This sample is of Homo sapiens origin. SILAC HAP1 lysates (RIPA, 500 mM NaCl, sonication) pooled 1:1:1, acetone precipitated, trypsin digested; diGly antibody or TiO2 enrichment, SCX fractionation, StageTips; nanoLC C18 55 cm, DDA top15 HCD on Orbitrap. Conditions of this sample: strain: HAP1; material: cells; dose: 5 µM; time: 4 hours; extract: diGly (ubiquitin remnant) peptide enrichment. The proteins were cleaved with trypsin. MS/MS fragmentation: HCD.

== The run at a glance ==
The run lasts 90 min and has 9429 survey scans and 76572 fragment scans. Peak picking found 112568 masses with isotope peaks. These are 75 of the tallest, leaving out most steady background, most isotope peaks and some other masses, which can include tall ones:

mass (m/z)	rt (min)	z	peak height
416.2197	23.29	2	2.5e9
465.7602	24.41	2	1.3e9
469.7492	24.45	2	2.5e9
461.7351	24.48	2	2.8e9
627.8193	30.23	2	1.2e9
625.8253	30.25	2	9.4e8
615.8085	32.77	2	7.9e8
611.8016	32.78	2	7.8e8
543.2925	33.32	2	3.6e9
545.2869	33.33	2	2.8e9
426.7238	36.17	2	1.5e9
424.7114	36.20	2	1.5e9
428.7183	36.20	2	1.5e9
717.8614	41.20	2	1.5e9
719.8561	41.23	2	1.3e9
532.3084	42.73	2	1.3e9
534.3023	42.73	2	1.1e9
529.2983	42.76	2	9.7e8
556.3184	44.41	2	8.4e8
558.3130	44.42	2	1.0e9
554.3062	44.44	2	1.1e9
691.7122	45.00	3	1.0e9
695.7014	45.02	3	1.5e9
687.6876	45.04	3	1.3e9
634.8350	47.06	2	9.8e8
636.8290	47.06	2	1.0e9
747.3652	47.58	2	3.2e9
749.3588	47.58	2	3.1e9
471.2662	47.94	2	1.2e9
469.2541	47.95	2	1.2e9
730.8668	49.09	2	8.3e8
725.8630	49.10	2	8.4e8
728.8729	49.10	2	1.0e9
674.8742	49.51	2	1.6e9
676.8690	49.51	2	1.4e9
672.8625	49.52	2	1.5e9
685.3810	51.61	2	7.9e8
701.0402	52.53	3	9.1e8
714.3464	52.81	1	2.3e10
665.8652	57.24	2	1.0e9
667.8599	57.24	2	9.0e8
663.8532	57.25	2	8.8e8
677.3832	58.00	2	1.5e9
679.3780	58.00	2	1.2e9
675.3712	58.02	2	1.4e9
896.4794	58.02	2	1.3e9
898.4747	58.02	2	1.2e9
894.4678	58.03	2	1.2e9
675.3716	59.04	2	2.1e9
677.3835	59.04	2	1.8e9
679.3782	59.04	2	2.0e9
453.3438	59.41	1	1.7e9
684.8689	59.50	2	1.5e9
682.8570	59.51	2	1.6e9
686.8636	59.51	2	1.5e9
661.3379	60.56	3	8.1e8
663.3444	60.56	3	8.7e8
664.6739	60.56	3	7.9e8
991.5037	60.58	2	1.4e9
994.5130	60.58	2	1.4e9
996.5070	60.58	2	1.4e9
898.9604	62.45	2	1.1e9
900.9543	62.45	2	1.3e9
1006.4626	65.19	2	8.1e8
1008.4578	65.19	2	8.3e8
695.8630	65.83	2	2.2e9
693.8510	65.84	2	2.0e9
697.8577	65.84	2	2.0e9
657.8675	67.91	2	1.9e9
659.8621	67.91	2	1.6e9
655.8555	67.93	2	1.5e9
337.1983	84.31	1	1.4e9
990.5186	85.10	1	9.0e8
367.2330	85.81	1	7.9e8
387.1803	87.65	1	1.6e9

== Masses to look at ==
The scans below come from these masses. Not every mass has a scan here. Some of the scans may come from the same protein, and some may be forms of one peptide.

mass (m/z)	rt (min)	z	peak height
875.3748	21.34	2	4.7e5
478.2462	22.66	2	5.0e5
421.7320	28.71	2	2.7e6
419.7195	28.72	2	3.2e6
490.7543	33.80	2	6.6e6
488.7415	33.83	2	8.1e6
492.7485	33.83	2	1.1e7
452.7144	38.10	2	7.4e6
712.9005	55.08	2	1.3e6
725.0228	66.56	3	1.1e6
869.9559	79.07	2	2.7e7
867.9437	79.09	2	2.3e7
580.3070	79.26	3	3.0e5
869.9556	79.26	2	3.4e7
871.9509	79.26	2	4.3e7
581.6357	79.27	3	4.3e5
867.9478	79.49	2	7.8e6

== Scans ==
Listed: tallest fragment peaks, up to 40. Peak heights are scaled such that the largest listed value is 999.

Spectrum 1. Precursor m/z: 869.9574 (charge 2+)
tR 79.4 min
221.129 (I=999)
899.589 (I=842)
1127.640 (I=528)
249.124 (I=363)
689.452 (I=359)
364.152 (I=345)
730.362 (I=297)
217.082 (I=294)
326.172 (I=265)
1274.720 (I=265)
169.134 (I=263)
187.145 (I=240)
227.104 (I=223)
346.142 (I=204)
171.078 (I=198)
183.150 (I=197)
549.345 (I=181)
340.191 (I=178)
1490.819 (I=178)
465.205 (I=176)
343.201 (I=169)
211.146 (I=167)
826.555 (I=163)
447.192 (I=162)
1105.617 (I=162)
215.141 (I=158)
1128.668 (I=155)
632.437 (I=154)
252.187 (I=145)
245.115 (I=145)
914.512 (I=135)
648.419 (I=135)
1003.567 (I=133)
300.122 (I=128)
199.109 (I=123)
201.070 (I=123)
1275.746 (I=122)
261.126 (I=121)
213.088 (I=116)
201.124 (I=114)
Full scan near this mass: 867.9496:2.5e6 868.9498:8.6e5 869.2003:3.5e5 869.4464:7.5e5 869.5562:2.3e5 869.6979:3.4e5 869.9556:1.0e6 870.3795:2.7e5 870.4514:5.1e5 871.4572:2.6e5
First choice: TFDTFC[+125.0477]PLGPALVTK[+4.0251], high
Ion assignments:
| m/z | ion |
|---|---|
| 221.129 | a2 |
| 899.589 | y9 |
| 1127.640 | y10 |
| 249.124 | b2 |
| 689.452 | y7 |
| 364.152 | b3 |
| 217.082 | internal DT |
| 1274.720 | y11 |
| 346.142 | b3-H2O |
| 183.150 | internal PL-CO |
| 549.345 | internal PLGPAL |
| 465.205 | b4 |
| 211.146 | internal PL |
| 447.192 | b4-H2O |
| 632.437 | y6 |
| 252.187 | y2 |
| 201.124 | internal VT |

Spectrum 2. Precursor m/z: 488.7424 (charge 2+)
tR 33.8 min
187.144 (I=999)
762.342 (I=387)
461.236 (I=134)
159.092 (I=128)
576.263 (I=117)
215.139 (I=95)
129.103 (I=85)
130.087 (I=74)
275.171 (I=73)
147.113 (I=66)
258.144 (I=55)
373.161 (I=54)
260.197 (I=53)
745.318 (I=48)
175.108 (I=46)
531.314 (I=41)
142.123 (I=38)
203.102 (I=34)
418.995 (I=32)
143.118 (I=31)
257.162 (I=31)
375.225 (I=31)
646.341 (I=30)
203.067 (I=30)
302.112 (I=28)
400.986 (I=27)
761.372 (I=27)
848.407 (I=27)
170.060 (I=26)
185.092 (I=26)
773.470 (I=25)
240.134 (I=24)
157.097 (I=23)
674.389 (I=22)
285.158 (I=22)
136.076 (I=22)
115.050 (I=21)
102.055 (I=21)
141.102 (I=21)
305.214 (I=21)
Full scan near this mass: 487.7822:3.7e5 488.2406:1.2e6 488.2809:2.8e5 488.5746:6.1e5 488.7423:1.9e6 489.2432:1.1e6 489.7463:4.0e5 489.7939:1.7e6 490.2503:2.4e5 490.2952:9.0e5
First choice: TIWDGEQK, very high
Ion assignments:
| m/z | ion |
|---|---|
| 187.144 | a2 |
| 762.342 | y6 |
| 461.236 | y4 |
| 159.092 | imm(W) |
| 576.263 | y5 |
| 215.139 | b2 |
| 129.103 | y1-H2O |
| 130.087 | y1-NH3 |
| 275.171 | y2 |
| 147.113 | y1 |
| 258.144 | y2-NH3 |
| 373.161 | y6-NH3^2 |
| 745.318 | y6-NH3 |
| 257.162 | y2-H2O |
| 302.112 | internal WD |
| 102.055 | imm(E) |

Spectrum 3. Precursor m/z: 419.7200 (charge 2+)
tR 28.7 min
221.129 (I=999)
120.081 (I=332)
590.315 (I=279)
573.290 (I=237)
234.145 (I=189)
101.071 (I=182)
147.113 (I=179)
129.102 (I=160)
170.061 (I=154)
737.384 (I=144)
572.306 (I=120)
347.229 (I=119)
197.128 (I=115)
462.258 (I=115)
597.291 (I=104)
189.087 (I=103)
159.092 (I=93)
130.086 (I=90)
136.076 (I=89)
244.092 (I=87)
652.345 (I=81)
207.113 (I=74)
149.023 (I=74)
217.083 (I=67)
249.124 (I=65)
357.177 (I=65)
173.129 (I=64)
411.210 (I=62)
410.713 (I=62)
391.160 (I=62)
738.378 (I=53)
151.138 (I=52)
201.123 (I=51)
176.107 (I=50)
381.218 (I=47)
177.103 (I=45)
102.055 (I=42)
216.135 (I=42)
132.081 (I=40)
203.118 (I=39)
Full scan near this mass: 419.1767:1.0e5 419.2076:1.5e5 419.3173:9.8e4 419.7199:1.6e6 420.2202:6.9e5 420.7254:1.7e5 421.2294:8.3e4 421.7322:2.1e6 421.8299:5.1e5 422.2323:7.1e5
First choice: TFQDLSK, very high
Ion assignments:
| m/z | ion |
|---|---|
| 221.129 | a2 |
| 120.081 | imm(F) |
| 590.315 | y5 |
| 573.290 | y5-NH3 |
| 234.145 | y2 |
| 101.071 | imm(Q) |
| 147.113 | y1 |
| 129.102 | y1-H2O |
| 737.384 | y6 |
| 572.306 | y5-H2O |
| 347.229 | y3 |
| 462.258 | y4 |
| 130.086 | y1-NH3 |
| 244.092 | internal QD |
| 249.124 | b2 |
| 357.177 | internal QDL |
| 173.129 | internal LS-CO |
| 411.210 | p-NH3^2 |
| 410.713 | p-H2O^2 |
| 391.160 | internal FQD |
| 201.123 | internal LS |
| 216.135 | y2-H2O |

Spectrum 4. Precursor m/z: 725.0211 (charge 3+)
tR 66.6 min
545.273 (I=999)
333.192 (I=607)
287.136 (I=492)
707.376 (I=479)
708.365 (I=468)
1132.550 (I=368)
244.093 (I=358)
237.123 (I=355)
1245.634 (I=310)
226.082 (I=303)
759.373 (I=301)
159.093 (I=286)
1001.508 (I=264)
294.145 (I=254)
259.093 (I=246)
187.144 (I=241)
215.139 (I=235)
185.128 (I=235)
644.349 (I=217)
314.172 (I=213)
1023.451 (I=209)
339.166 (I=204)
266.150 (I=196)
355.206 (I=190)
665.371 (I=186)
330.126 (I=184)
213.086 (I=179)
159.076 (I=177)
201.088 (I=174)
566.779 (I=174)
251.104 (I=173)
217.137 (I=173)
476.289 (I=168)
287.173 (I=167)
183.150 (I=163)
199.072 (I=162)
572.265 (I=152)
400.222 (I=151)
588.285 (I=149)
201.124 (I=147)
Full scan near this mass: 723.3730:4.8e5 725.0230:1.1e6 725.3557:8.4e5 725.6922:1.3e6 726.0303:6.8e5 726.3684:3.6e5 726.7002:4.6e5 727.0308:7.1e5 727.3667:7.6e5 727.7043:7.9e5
First choice: ENLEEEAIIMK(+114.04)DVPDWK, very high
Ion assignments:
| m/z | ion |
|---|---|
| 545.273 | y4 |
| 333.192 | y2 |
| 1132.550 | y8 |
| 244.093 | b2 |
| 1245.634 | y9 |
| 226.082 | b2-H2O |
| 759.373 | y6 |
| 159.093 | imm(W) |
| 1001.508 | y7 |
| 259.093 | internal EE |
| 185.128 | internal AI |
| 644.349 | y5 |
| 314.172 | internal EAI |
| 339.166 | b3-H2O |
| 213.086 | internal PD |
| 201.088 | internal EA |
| 566.779 | y8^2 |
| 588.285 | internal MK(+114.04)DV |

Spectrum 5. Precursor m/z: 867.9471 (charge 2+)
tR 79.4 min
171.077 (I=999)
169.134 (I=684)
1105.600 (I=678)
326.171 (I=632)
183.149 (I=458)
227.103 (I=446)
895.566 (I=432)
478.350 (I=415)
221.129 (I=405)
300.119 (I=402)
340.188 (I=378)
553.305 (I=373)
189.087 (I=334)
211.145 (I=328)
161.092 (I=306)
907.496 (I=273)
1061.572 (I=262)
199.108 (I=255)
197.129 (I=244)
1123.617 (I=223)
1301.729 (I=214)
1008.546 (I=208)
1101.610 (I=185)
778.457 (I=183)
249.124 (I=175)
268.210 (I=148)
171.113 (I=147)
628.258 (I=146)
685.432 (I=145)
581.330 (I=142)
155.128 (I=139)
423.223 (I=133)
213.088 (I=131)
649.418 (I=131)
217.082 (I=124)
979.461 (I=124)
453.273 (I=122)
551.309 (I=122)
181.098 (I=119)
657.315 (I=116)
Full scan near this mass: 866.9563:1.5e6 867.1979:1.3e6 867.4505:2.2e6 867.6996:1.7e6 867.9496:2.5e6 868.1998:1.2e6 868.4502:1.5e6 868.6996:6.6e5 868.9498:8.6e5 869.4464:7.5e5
Compared with scan 1, the neutral mass is about 4.02 Da lighter. Shared peaks include that scan's b2. Moved by the same mass: scan 1's y7 to 685.432, y9 to 895.566, y10 to 1123.617.
First choice: TFDTFC[+125.0477]PLGPALVTK, high
Ion assignments:
| m/z | ion |
|---|---|
| 1105.600 | y10-H2O |
| 895.566 | y9 |
| 221.129 | a2 |
| 553.305 | y10-H2O^2 |
| 1123.617 | y10 |
| 249.124 | b2 |
| 685.432 | y7 |

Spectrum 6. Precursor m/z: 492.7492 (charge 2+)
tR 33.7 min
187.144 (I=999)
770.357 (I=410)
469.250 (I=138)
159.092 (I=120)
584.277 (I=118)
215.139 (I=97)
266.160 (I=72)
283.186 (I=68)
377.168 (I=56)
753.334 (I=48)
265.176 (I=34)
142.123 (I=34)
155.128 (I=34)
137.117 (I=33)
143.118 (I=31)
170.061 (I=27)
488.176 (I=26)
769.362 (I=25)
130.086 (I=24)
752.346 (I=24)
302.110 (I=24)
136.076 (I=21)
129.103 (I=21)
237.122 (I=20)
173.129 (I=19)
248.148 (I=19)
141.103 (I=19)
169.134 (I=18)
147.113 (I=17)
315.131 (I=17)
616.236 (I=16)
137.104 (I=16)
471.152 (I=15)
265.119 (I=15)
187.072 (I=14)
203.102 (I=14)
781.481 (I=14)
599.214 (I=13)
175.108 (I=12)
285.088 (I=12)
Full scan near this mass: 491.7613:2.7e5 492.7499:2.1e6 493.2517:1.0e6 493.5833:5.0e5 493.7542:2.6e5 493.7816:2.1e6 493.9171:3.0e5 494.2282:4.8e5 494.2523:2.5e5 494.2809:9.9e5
Compared with scan 2, this peptide measures about 8.01 Da heavier. Shared peaks include that scan's b2. Moved by the same mass: scan 2's y1 to 155.128, y2 to 283.186, y4 to 469.250, y5 to 584.277, y6 to 770.357.
First choice: TIWDGEQK(+8.01), very high
Ion assignments:
| m/z | ion |
|---|---|
| 187.144 | a2 |
| 770.357 | y6 |
| 469.250 | y4 |
| 159.092 | imm(W) |
| 584.277 | y5 |
| 215.139 | b2 |
| 266.160 | y2-NH3 |
| 283.186 | y2 |
| 377.168 | y6-NH3^2 |
| 753.334 | y6-NH3 |
| 265.176 | y2-H2O |
| 155.128 | y1 |
| 137.117 | y1-H2O |
| 488.176 | internal WDGE |
| 752.346 | y6-H2O |
| 315.131 | internal GEQ |
| 187.072 | internal GE |

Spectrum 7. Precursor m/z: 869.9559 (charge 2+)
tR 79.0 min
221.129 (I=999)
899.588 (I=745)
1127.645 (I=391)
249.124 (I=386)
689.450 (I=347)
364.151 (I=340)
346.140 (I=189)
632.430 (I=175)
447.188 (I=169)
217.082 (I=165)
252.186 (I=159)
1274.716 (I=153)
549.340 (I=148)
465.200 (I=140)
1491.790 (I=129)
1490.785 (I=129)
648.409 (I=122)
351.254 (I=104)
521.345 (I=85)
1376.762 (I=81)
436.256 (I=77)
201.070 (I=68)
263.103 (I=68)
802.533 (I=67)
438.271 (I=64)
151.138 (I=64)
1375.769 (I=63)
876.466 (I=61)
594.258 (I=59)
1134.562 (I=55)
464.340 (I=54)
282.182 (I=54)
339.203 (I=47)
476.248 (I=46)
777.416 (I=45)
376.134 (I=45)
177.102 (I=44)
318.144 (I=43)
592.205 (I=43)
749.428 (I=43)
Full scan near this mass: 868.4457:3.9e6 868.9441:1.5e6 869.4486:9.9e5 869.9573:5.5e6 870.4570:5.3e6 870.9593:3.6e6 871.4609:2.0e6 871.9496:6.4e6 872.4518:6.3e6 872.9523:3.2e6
Same precursor as scan 1 and at about the same time. The peaks in common include that scan's b3, b4, y2, y6, y7, y9, y10 and y11.
First choice: TFDTFC[+125.0477]PLGPALVTK[+4.0251], high
Ion assignments:
| m/z | ion |
|---|---|
| 221.129 | a2 |
| 899.588 | y9 |
| 1127.645 | y10 |
| 249.124 | b2 |
| 689.450 | y7 |
| 364.151 | b3 |
| 346.140 | b3-H2O |
| 632.430 | y6 |
| 447.188 | b4-H2O |
| 217.082 | internal DT |
| 252.186 | y2 |
| 1274.716 | y11 |
| 549.340 | internal PLGPAL |
| 465.200 | b4 |
| 1491.790 | y13 13C |
| 1490.785 | y13 |
| 351.254 | y3 |
| 1376.762 | y12 13C |
| 436.256 | internal PLGPA |
| 263.103 | internal FD |
| 802.533 | y8 |
| 151.138 | y1 |
| 1375.769 | y12 |
| 594.258 | b5-H2O |
| 464.340 | y4 |
| 282.182 | internal PAL |
| 339.203 | internal LGPA |
| 376.134 | internal FC[+125.0477] |
| 592.205 | internal DTFC[+125.0477] |

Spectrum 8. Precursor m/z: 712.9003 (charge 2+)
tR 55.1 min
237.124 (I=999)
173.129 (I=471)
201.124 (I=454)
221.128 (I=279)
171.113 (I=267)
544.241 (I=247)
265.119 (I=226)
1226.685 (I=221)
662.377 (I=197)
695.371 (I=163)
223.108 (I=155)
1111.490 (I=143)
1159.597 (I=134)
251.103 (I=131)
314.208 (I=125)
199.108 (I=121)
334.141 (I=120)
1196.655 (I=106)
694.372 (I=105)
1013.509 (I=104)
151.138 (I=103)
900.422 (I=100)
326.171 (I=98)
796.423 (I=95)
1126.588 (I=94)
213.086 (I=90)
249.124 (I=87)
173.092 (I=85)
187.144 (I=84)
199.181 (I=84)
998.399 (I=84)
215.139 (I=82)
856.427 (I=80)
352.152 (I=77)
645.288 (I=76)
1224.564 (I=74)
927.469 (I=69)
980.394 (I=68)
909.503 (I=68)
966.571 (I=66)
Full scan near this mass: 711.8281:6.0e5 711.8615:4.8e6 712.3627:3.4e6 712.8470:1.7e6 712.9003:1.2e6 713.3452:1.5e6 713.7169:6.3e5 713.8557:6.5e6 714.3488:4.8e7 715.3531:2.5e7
First choice: TPPYLQLQVTEK(+8.01), low
Ion assignments:
| m/z | ion |
|---|---|
| 171.113 | a2 |
| 1226.685 | y10 |
| 662.377 | y11^2 |
| 199.108 | b2 |
| 796.423 | b7-NH3 |
| 966.571 | y8 |

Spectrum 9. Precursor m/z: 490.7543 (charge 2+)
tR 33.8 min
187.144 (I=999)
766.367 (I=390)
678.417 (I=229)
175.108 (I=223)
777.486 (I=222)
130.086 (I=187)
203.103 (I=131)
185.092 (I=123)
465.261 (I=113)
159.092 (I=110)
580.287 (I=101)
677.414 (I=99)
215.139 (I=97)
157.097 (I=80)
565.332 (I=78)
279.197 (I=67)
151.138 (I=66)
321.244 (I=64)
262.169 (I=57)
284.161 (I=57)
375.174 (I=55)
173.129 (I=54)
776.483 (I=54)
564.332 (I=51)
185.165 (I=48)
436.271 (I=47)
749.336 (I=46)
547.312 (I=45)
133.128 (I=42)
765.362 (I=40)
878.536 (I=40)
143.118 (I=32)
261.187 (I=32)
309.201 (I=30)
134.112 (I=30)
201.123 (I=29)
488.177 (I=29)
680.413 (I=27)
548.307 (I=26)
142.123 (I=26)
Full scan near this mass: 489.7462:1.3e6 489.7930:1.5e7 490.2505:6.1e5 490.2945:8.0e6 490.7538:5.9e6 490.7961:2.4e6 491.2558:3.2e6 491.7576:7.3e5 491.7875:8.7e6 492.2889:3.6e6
Compared with scan 2, the neutral mass is about 4.02 Da heavier. The peaks in common include that scan's b2. Shifted by that mass: that scan's y1 to 151.138, y2 to 279.197, y4 to 465.261, y5 to 580.287, y6 to 766.367.
First choice: TIWDGEQK(+4.03), very high
Ion assignments:
| m/z | ion |
|---|---|
| 187.144 | a2 |
| 766.367 | y6 |
| 465.261 | y4 |
| 159.092 | imm(W) |
| 580.287 | y5 |
| 215.139 | b2 |
| 279.197 | y2 |
| 151.138 | y1 |
| 262.169 | y2-NH3 |
| 375.174 | y6-NH3^2 |
| 749.336 | y6-NH3 |
| 133.128 | y1-H2O |
| 261.187 | y2-H2O |
| 134.112 | y1-NH3 |
| 488.177 | internal WDGE |

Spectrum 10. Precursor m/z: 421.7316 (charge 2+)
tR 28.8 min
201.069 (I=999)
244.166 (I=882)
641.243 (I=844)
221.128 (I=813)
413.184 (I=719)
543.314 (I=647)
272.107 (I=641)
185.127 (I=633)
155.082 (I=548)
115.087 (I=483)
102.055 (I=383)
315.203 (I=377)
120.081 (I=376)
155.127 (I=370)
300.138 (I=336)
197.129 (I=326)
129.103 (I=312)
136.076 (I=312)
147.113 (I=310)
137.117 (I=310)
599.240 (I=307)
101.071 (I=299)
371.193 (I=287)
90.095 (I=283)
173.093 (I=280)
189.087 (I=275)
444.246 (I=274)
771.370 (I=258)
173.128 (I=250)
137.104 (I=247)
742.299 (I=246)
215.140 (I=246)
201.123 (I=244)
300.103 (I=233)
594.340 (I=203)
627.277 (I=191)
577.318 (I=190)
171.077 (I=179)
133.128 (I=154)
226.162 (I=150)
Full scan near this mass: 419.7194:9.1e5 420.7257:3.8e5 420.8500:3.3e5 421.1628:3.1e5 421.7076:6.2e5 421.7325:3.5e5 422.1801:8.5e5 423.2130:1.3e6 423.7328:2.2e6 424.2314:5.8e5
First choice: TFQDLSK(+4.03), low
Ion assignments:
| m/z | ion |
|---|---|
| 221.128 | a2 |
| 120.081 | imm(F) |
| 101.071 | imm(Q) |
| 594.340 | y5 |
| 577.318 | y5-NH3 |
| 133.128 | y1-H2O |

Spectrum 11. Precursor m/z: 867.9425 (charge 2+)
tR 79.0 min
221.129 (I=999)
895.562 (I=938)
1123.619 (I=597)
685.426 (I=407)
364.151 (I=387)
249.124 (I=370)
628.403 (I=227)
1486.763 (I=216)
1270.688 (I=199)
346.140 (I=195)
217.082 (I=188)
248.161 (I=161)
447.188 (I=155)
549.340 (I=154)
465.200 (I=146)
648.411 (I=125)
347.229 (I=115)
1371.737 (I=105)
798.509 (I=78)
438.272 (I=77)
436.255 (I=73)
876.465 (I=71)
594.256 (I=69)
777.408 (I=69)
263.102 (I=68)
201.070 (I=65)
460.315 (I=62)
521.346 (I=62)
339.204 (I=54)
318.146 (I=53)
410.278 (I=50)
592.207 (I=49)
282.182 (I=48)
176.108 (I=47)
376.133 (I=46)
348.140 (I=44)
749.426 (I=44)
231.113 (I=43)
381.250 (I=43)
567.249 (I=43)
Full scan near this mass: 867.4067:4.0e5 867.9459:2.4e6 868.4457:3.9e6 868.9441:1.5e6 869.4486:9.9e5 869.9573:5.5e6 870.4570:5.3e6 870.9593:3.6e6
Same precursor as scan 5 and at about the same time. Shared peaks include that scan's b2, y7, y9 and y10.
First choice: TFDTFC[+125.0477]PLGPALVTK, high
Ion assignments:
| m/z | ion |
|---|---|
| 221.129 | a2 |
| 895.562 | y9 |
| 1123.619 | y10 |
| 685.426 | y7 |
| 364.151 | b3 |
| 249.124 | b2 |
| 628.403 | y6 |
| 1486.763 | y13 |
| 1270.688 | y11 |
| 346.140 | b3-H2O |
| 217.082 | internal DT |
| 248.161 | y2 |
| 447.188 | b4-H2O |
| 549.340 | internal PLGPAL |
| 465.200 | b4 |
| 347.229 | y3 |
| 1371.737 | y12 |
| 798.509 | y8 |
| 436.255 | internal PLGPA |
| 594.256 | b5-H2O |
| 263.102 | internal FD |
| 460.315 | y4 |
| 339.204 | internal LGPA |
| 592.207 | internal DTFC[+125.0477] |
| 282.182 | internal PAL |
| 376.133 | internal FC[+125.0477] |
| 348.140 | internal FC[+125.0477]-CO |
| 231.113 | b2-H2O |
| 381.250 | internal PALV |

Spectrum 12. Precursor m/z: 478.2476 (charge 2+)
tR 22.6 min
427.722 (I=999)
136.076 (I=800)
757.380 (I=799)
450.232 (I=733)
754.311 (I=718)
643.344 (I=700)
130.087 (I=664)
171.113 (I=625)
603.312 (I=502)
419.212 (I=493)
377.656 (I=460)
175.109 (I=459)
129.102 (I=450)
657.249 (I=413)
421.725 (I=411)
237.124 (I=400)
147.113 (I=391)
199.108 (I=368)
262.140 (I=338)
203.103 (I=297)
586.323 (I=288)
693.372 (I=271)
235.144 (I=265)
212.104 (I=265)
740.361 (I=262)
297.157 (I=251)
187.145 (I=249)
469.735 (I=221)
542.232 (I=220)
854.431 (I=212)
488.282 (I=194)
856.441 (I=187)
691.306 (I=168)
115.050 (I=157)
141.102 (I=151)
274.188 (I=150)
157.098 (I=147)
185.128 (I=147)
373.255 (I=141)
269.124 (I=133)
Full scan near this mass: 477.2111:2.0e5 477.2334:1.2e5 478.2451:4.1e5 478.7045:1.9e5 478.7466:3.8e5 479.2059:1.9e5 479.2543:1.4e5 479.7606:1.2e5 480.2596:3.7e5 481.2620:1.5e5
First choice: TPNGPNIDK, very high
Ion assignments:
| m/z | ion |
|---|---|
| 427.722 | y8^2 |
| 757.380 | y7 |
| 643.344 | y6 |
| 130.087 | y1-NH3 |
| 171.113 | a2 |
| 419.212 | y8-NH3^2 |
| 129.102 | y1-H2O |
| 147.113 | y1 |
| 199.108 | b2 |
| 262.140 | y2 |
| 586.323 | y5 |
| 212.104 | internal PN |
| 740.361 | y7-NH3 |
| 469.735 | p-NH3^2 |
| 854.431 | y8 |
| 269.124 | internal PNG |

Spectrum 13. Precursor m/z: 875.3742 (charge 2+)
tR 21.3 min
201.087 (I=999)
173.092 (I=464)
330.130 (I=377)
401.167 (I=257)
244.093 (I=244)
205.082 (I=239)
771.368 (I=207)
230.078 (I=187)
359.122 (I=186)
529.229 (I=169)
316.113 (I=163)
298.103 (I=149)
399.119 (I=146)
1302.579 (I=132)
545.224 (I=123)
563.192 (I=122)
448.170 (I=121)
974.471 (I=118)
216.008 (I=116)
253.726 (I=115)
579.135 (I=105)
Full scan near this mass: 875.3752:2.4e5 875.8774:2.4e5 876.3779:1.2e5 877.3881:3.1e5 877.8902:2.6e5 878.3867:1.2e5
First choice: AEEAQK(+114.04)TESVDNEGE, very high
Ion assignments:
| m/z | ion |
|---|---|
| 201.087 | b2 |
| 173.092 | a2 |
| 330.130 | b3 |
| 401.167 | b4 |
| 244.093 | internal NE |
| 205.082 | y2 |
| 771.368 | b6 |
| 230.078 | internal DN |
| 359.122 | internal DNE |
| 529.229 | b5 |
| 316.113 | y3-H2O |
| 1302.579 | b11 |
| 563.192 | y5 |
| 448.170 | y4 |

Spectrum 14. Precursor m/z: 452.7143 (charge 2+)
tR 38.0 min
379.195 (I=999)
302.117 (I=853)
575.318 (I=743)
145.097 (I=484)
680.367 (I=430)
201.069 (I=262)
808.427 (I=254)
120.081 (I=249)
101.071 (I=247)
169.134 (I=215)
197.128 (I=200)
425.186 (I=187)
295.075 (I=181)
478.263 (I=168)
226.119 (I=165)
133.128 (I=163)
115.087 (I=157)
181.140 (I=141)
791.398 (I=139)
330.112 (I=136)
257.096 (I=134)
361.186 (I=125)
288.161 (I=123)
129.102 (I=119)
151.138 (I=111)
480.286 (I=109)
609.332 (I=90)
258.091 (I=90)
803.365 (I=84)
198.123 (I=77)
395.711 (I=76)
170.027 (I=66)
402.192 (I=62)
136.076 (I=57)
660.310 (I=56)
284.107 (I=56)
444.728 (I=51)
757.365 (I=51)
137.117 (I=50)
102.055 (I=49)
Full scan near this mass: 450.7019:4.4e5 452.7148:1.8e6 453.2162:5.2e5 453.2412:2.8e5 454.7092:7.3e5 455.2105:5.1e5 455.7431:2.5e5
First choice: no confident match

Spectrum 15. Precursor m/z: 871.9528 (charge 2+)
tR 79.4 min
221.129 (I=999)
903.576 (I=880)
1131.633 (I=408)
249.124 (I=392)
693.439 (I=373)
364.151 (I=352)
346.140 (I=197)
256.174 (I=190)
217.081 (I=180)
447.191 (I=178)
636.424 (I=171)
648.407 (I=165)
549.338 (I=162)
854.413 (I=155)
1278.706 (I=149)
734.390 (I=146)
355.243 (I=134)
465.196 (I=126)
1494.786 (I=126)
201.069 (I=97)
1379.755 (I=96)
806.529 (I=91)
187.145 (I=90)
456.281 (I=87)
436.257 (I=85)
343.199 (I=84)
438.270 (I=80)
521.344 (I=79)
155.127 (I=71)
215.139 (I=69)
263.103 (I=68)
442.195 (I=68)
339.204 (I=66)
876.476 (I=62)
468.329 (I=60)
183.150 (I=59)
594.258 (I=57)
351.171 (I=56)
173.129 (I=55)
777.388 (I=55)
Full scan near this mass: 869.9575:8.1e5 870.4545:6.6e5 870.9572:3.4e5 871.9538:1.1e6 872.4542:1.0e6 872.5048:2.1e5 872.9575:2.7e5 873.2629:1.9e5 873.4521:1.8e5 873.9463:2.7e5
Against scan 5, the neutral mass is about 8.01 Da heavier. The peaks in common include scan 5's b2. Moved by the same mass: scan 5's y7 to 693.439, y9 to 903.576, y10 to 1131.633.
First choice: TFDTFC[+125.0477]PLGPALVTK[+8.0142], high
Ion assignments:
| m/z | ion |
|---|---|
| 221.129 | a2 |
| 903.576 | y9 |
| 1131.633 | y10 |
| 249.124 | b2 |
| 693.439 | y7 |
| 364.151 | b3 |
| 346.140 | b3-H2O |
| 256.174 | y2 |
| 217.081 | internal DT |
| 447.191 | b4-H2O |
| 636.424 | y6 |
| 549.338 | internal PLGPAL |
| 1278.706 | y11 |
| 355.243 | y3 |
| 465.196 | b4 |
| 1494.786 | y13 |
| 1379.755 | y12 |
| 806.529 | y8 |
| 436.257 | internal PLGPA |
| 155.127 | y1 |
| 263.103 | internal FD |
| 339.204 | internal LGPA |
| 468.329 | y4 |
| 594.258 | b5-H2O |

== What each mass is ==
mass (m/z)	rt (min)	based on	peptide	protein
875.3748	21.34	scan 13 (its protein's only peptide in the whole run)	AEEAQK(+114.04)TESVDNEGE	HMGN3 (rests on one peptide)
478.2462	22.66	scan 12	TPNGPNIDK	HSPH1
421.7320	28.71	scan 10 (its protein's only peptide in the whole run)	TFQDLSK(+4.03) (only a guess)	GRID1, if the peptide is right (rests on one peptide)
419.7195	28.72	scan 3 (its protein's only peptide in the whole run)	TFQDLSK	GRID1 (rests on one peptide)
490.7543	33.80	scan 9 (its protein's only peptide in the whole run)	TIWDGEQK(+4.03)	SIX6 (or a close relative) (rests on one peptide)
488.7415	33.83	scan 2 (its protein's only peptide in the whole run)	TIWDGEQK	SIX6 (or a close relative) (rests on one peptide)
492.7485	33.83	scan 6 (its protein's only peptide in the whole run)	TIWDGEQK(+8.01)	SIX6 (or a close relative) (rests on one peptide)
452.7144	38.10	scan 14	unknown	-
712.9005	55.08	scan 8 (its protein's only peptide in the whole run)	TPPYLQLQVTEK(+8.01) (only a guess)	LAMA5, if the peptide is right (rests on one peptide)
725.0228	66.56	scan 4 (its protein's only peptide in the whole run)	ENLEEEAIIMK(+114.04)DVPDWK	NDUFA13 (rests on one peptide)
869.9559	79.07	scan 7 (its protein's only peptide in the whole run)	TFDTFC[+125.0477]PLGPALVTK[+4.0251]	FAHD2B (or a close relative) (rests on one peptide)
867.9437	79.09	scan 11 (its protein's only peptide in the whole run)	TFDTFC[+125.0477]PLGPALVTK	FAHD2B (or a close relative) (rests on one peptide)
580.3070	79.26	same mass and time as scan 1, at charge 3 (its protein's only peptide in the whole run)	TFDTFC[+125.0477]PLGPALVTK[+4.0251]	FAHD2B (or a close relative) (rests on one peptide)
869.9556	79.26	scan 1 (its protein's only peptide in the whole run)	TFDTFC[+125.0477]PLGPALVTK[+4.0251]	FAHD2B (or a close relative) (rests on one peptide)
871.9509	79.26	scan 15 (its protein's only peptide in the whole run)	TFDTFC[+125.0477]PLGPALVTK[+8.0142]	FAHD2B (or a close relative) (rests on one peptide)
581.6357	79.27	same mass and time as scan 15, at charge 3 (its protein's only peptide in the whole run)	TFDTFC[+125.0477]PLGPALVTK[+8.0142]	FAHD2B (or a close relative) (rests on one peptide)
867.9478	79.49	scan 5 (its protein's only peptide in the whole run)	TFDTFC[+125.0477]PLGPALVTK	FAHD2B (or a close relative) (rests on one peptide)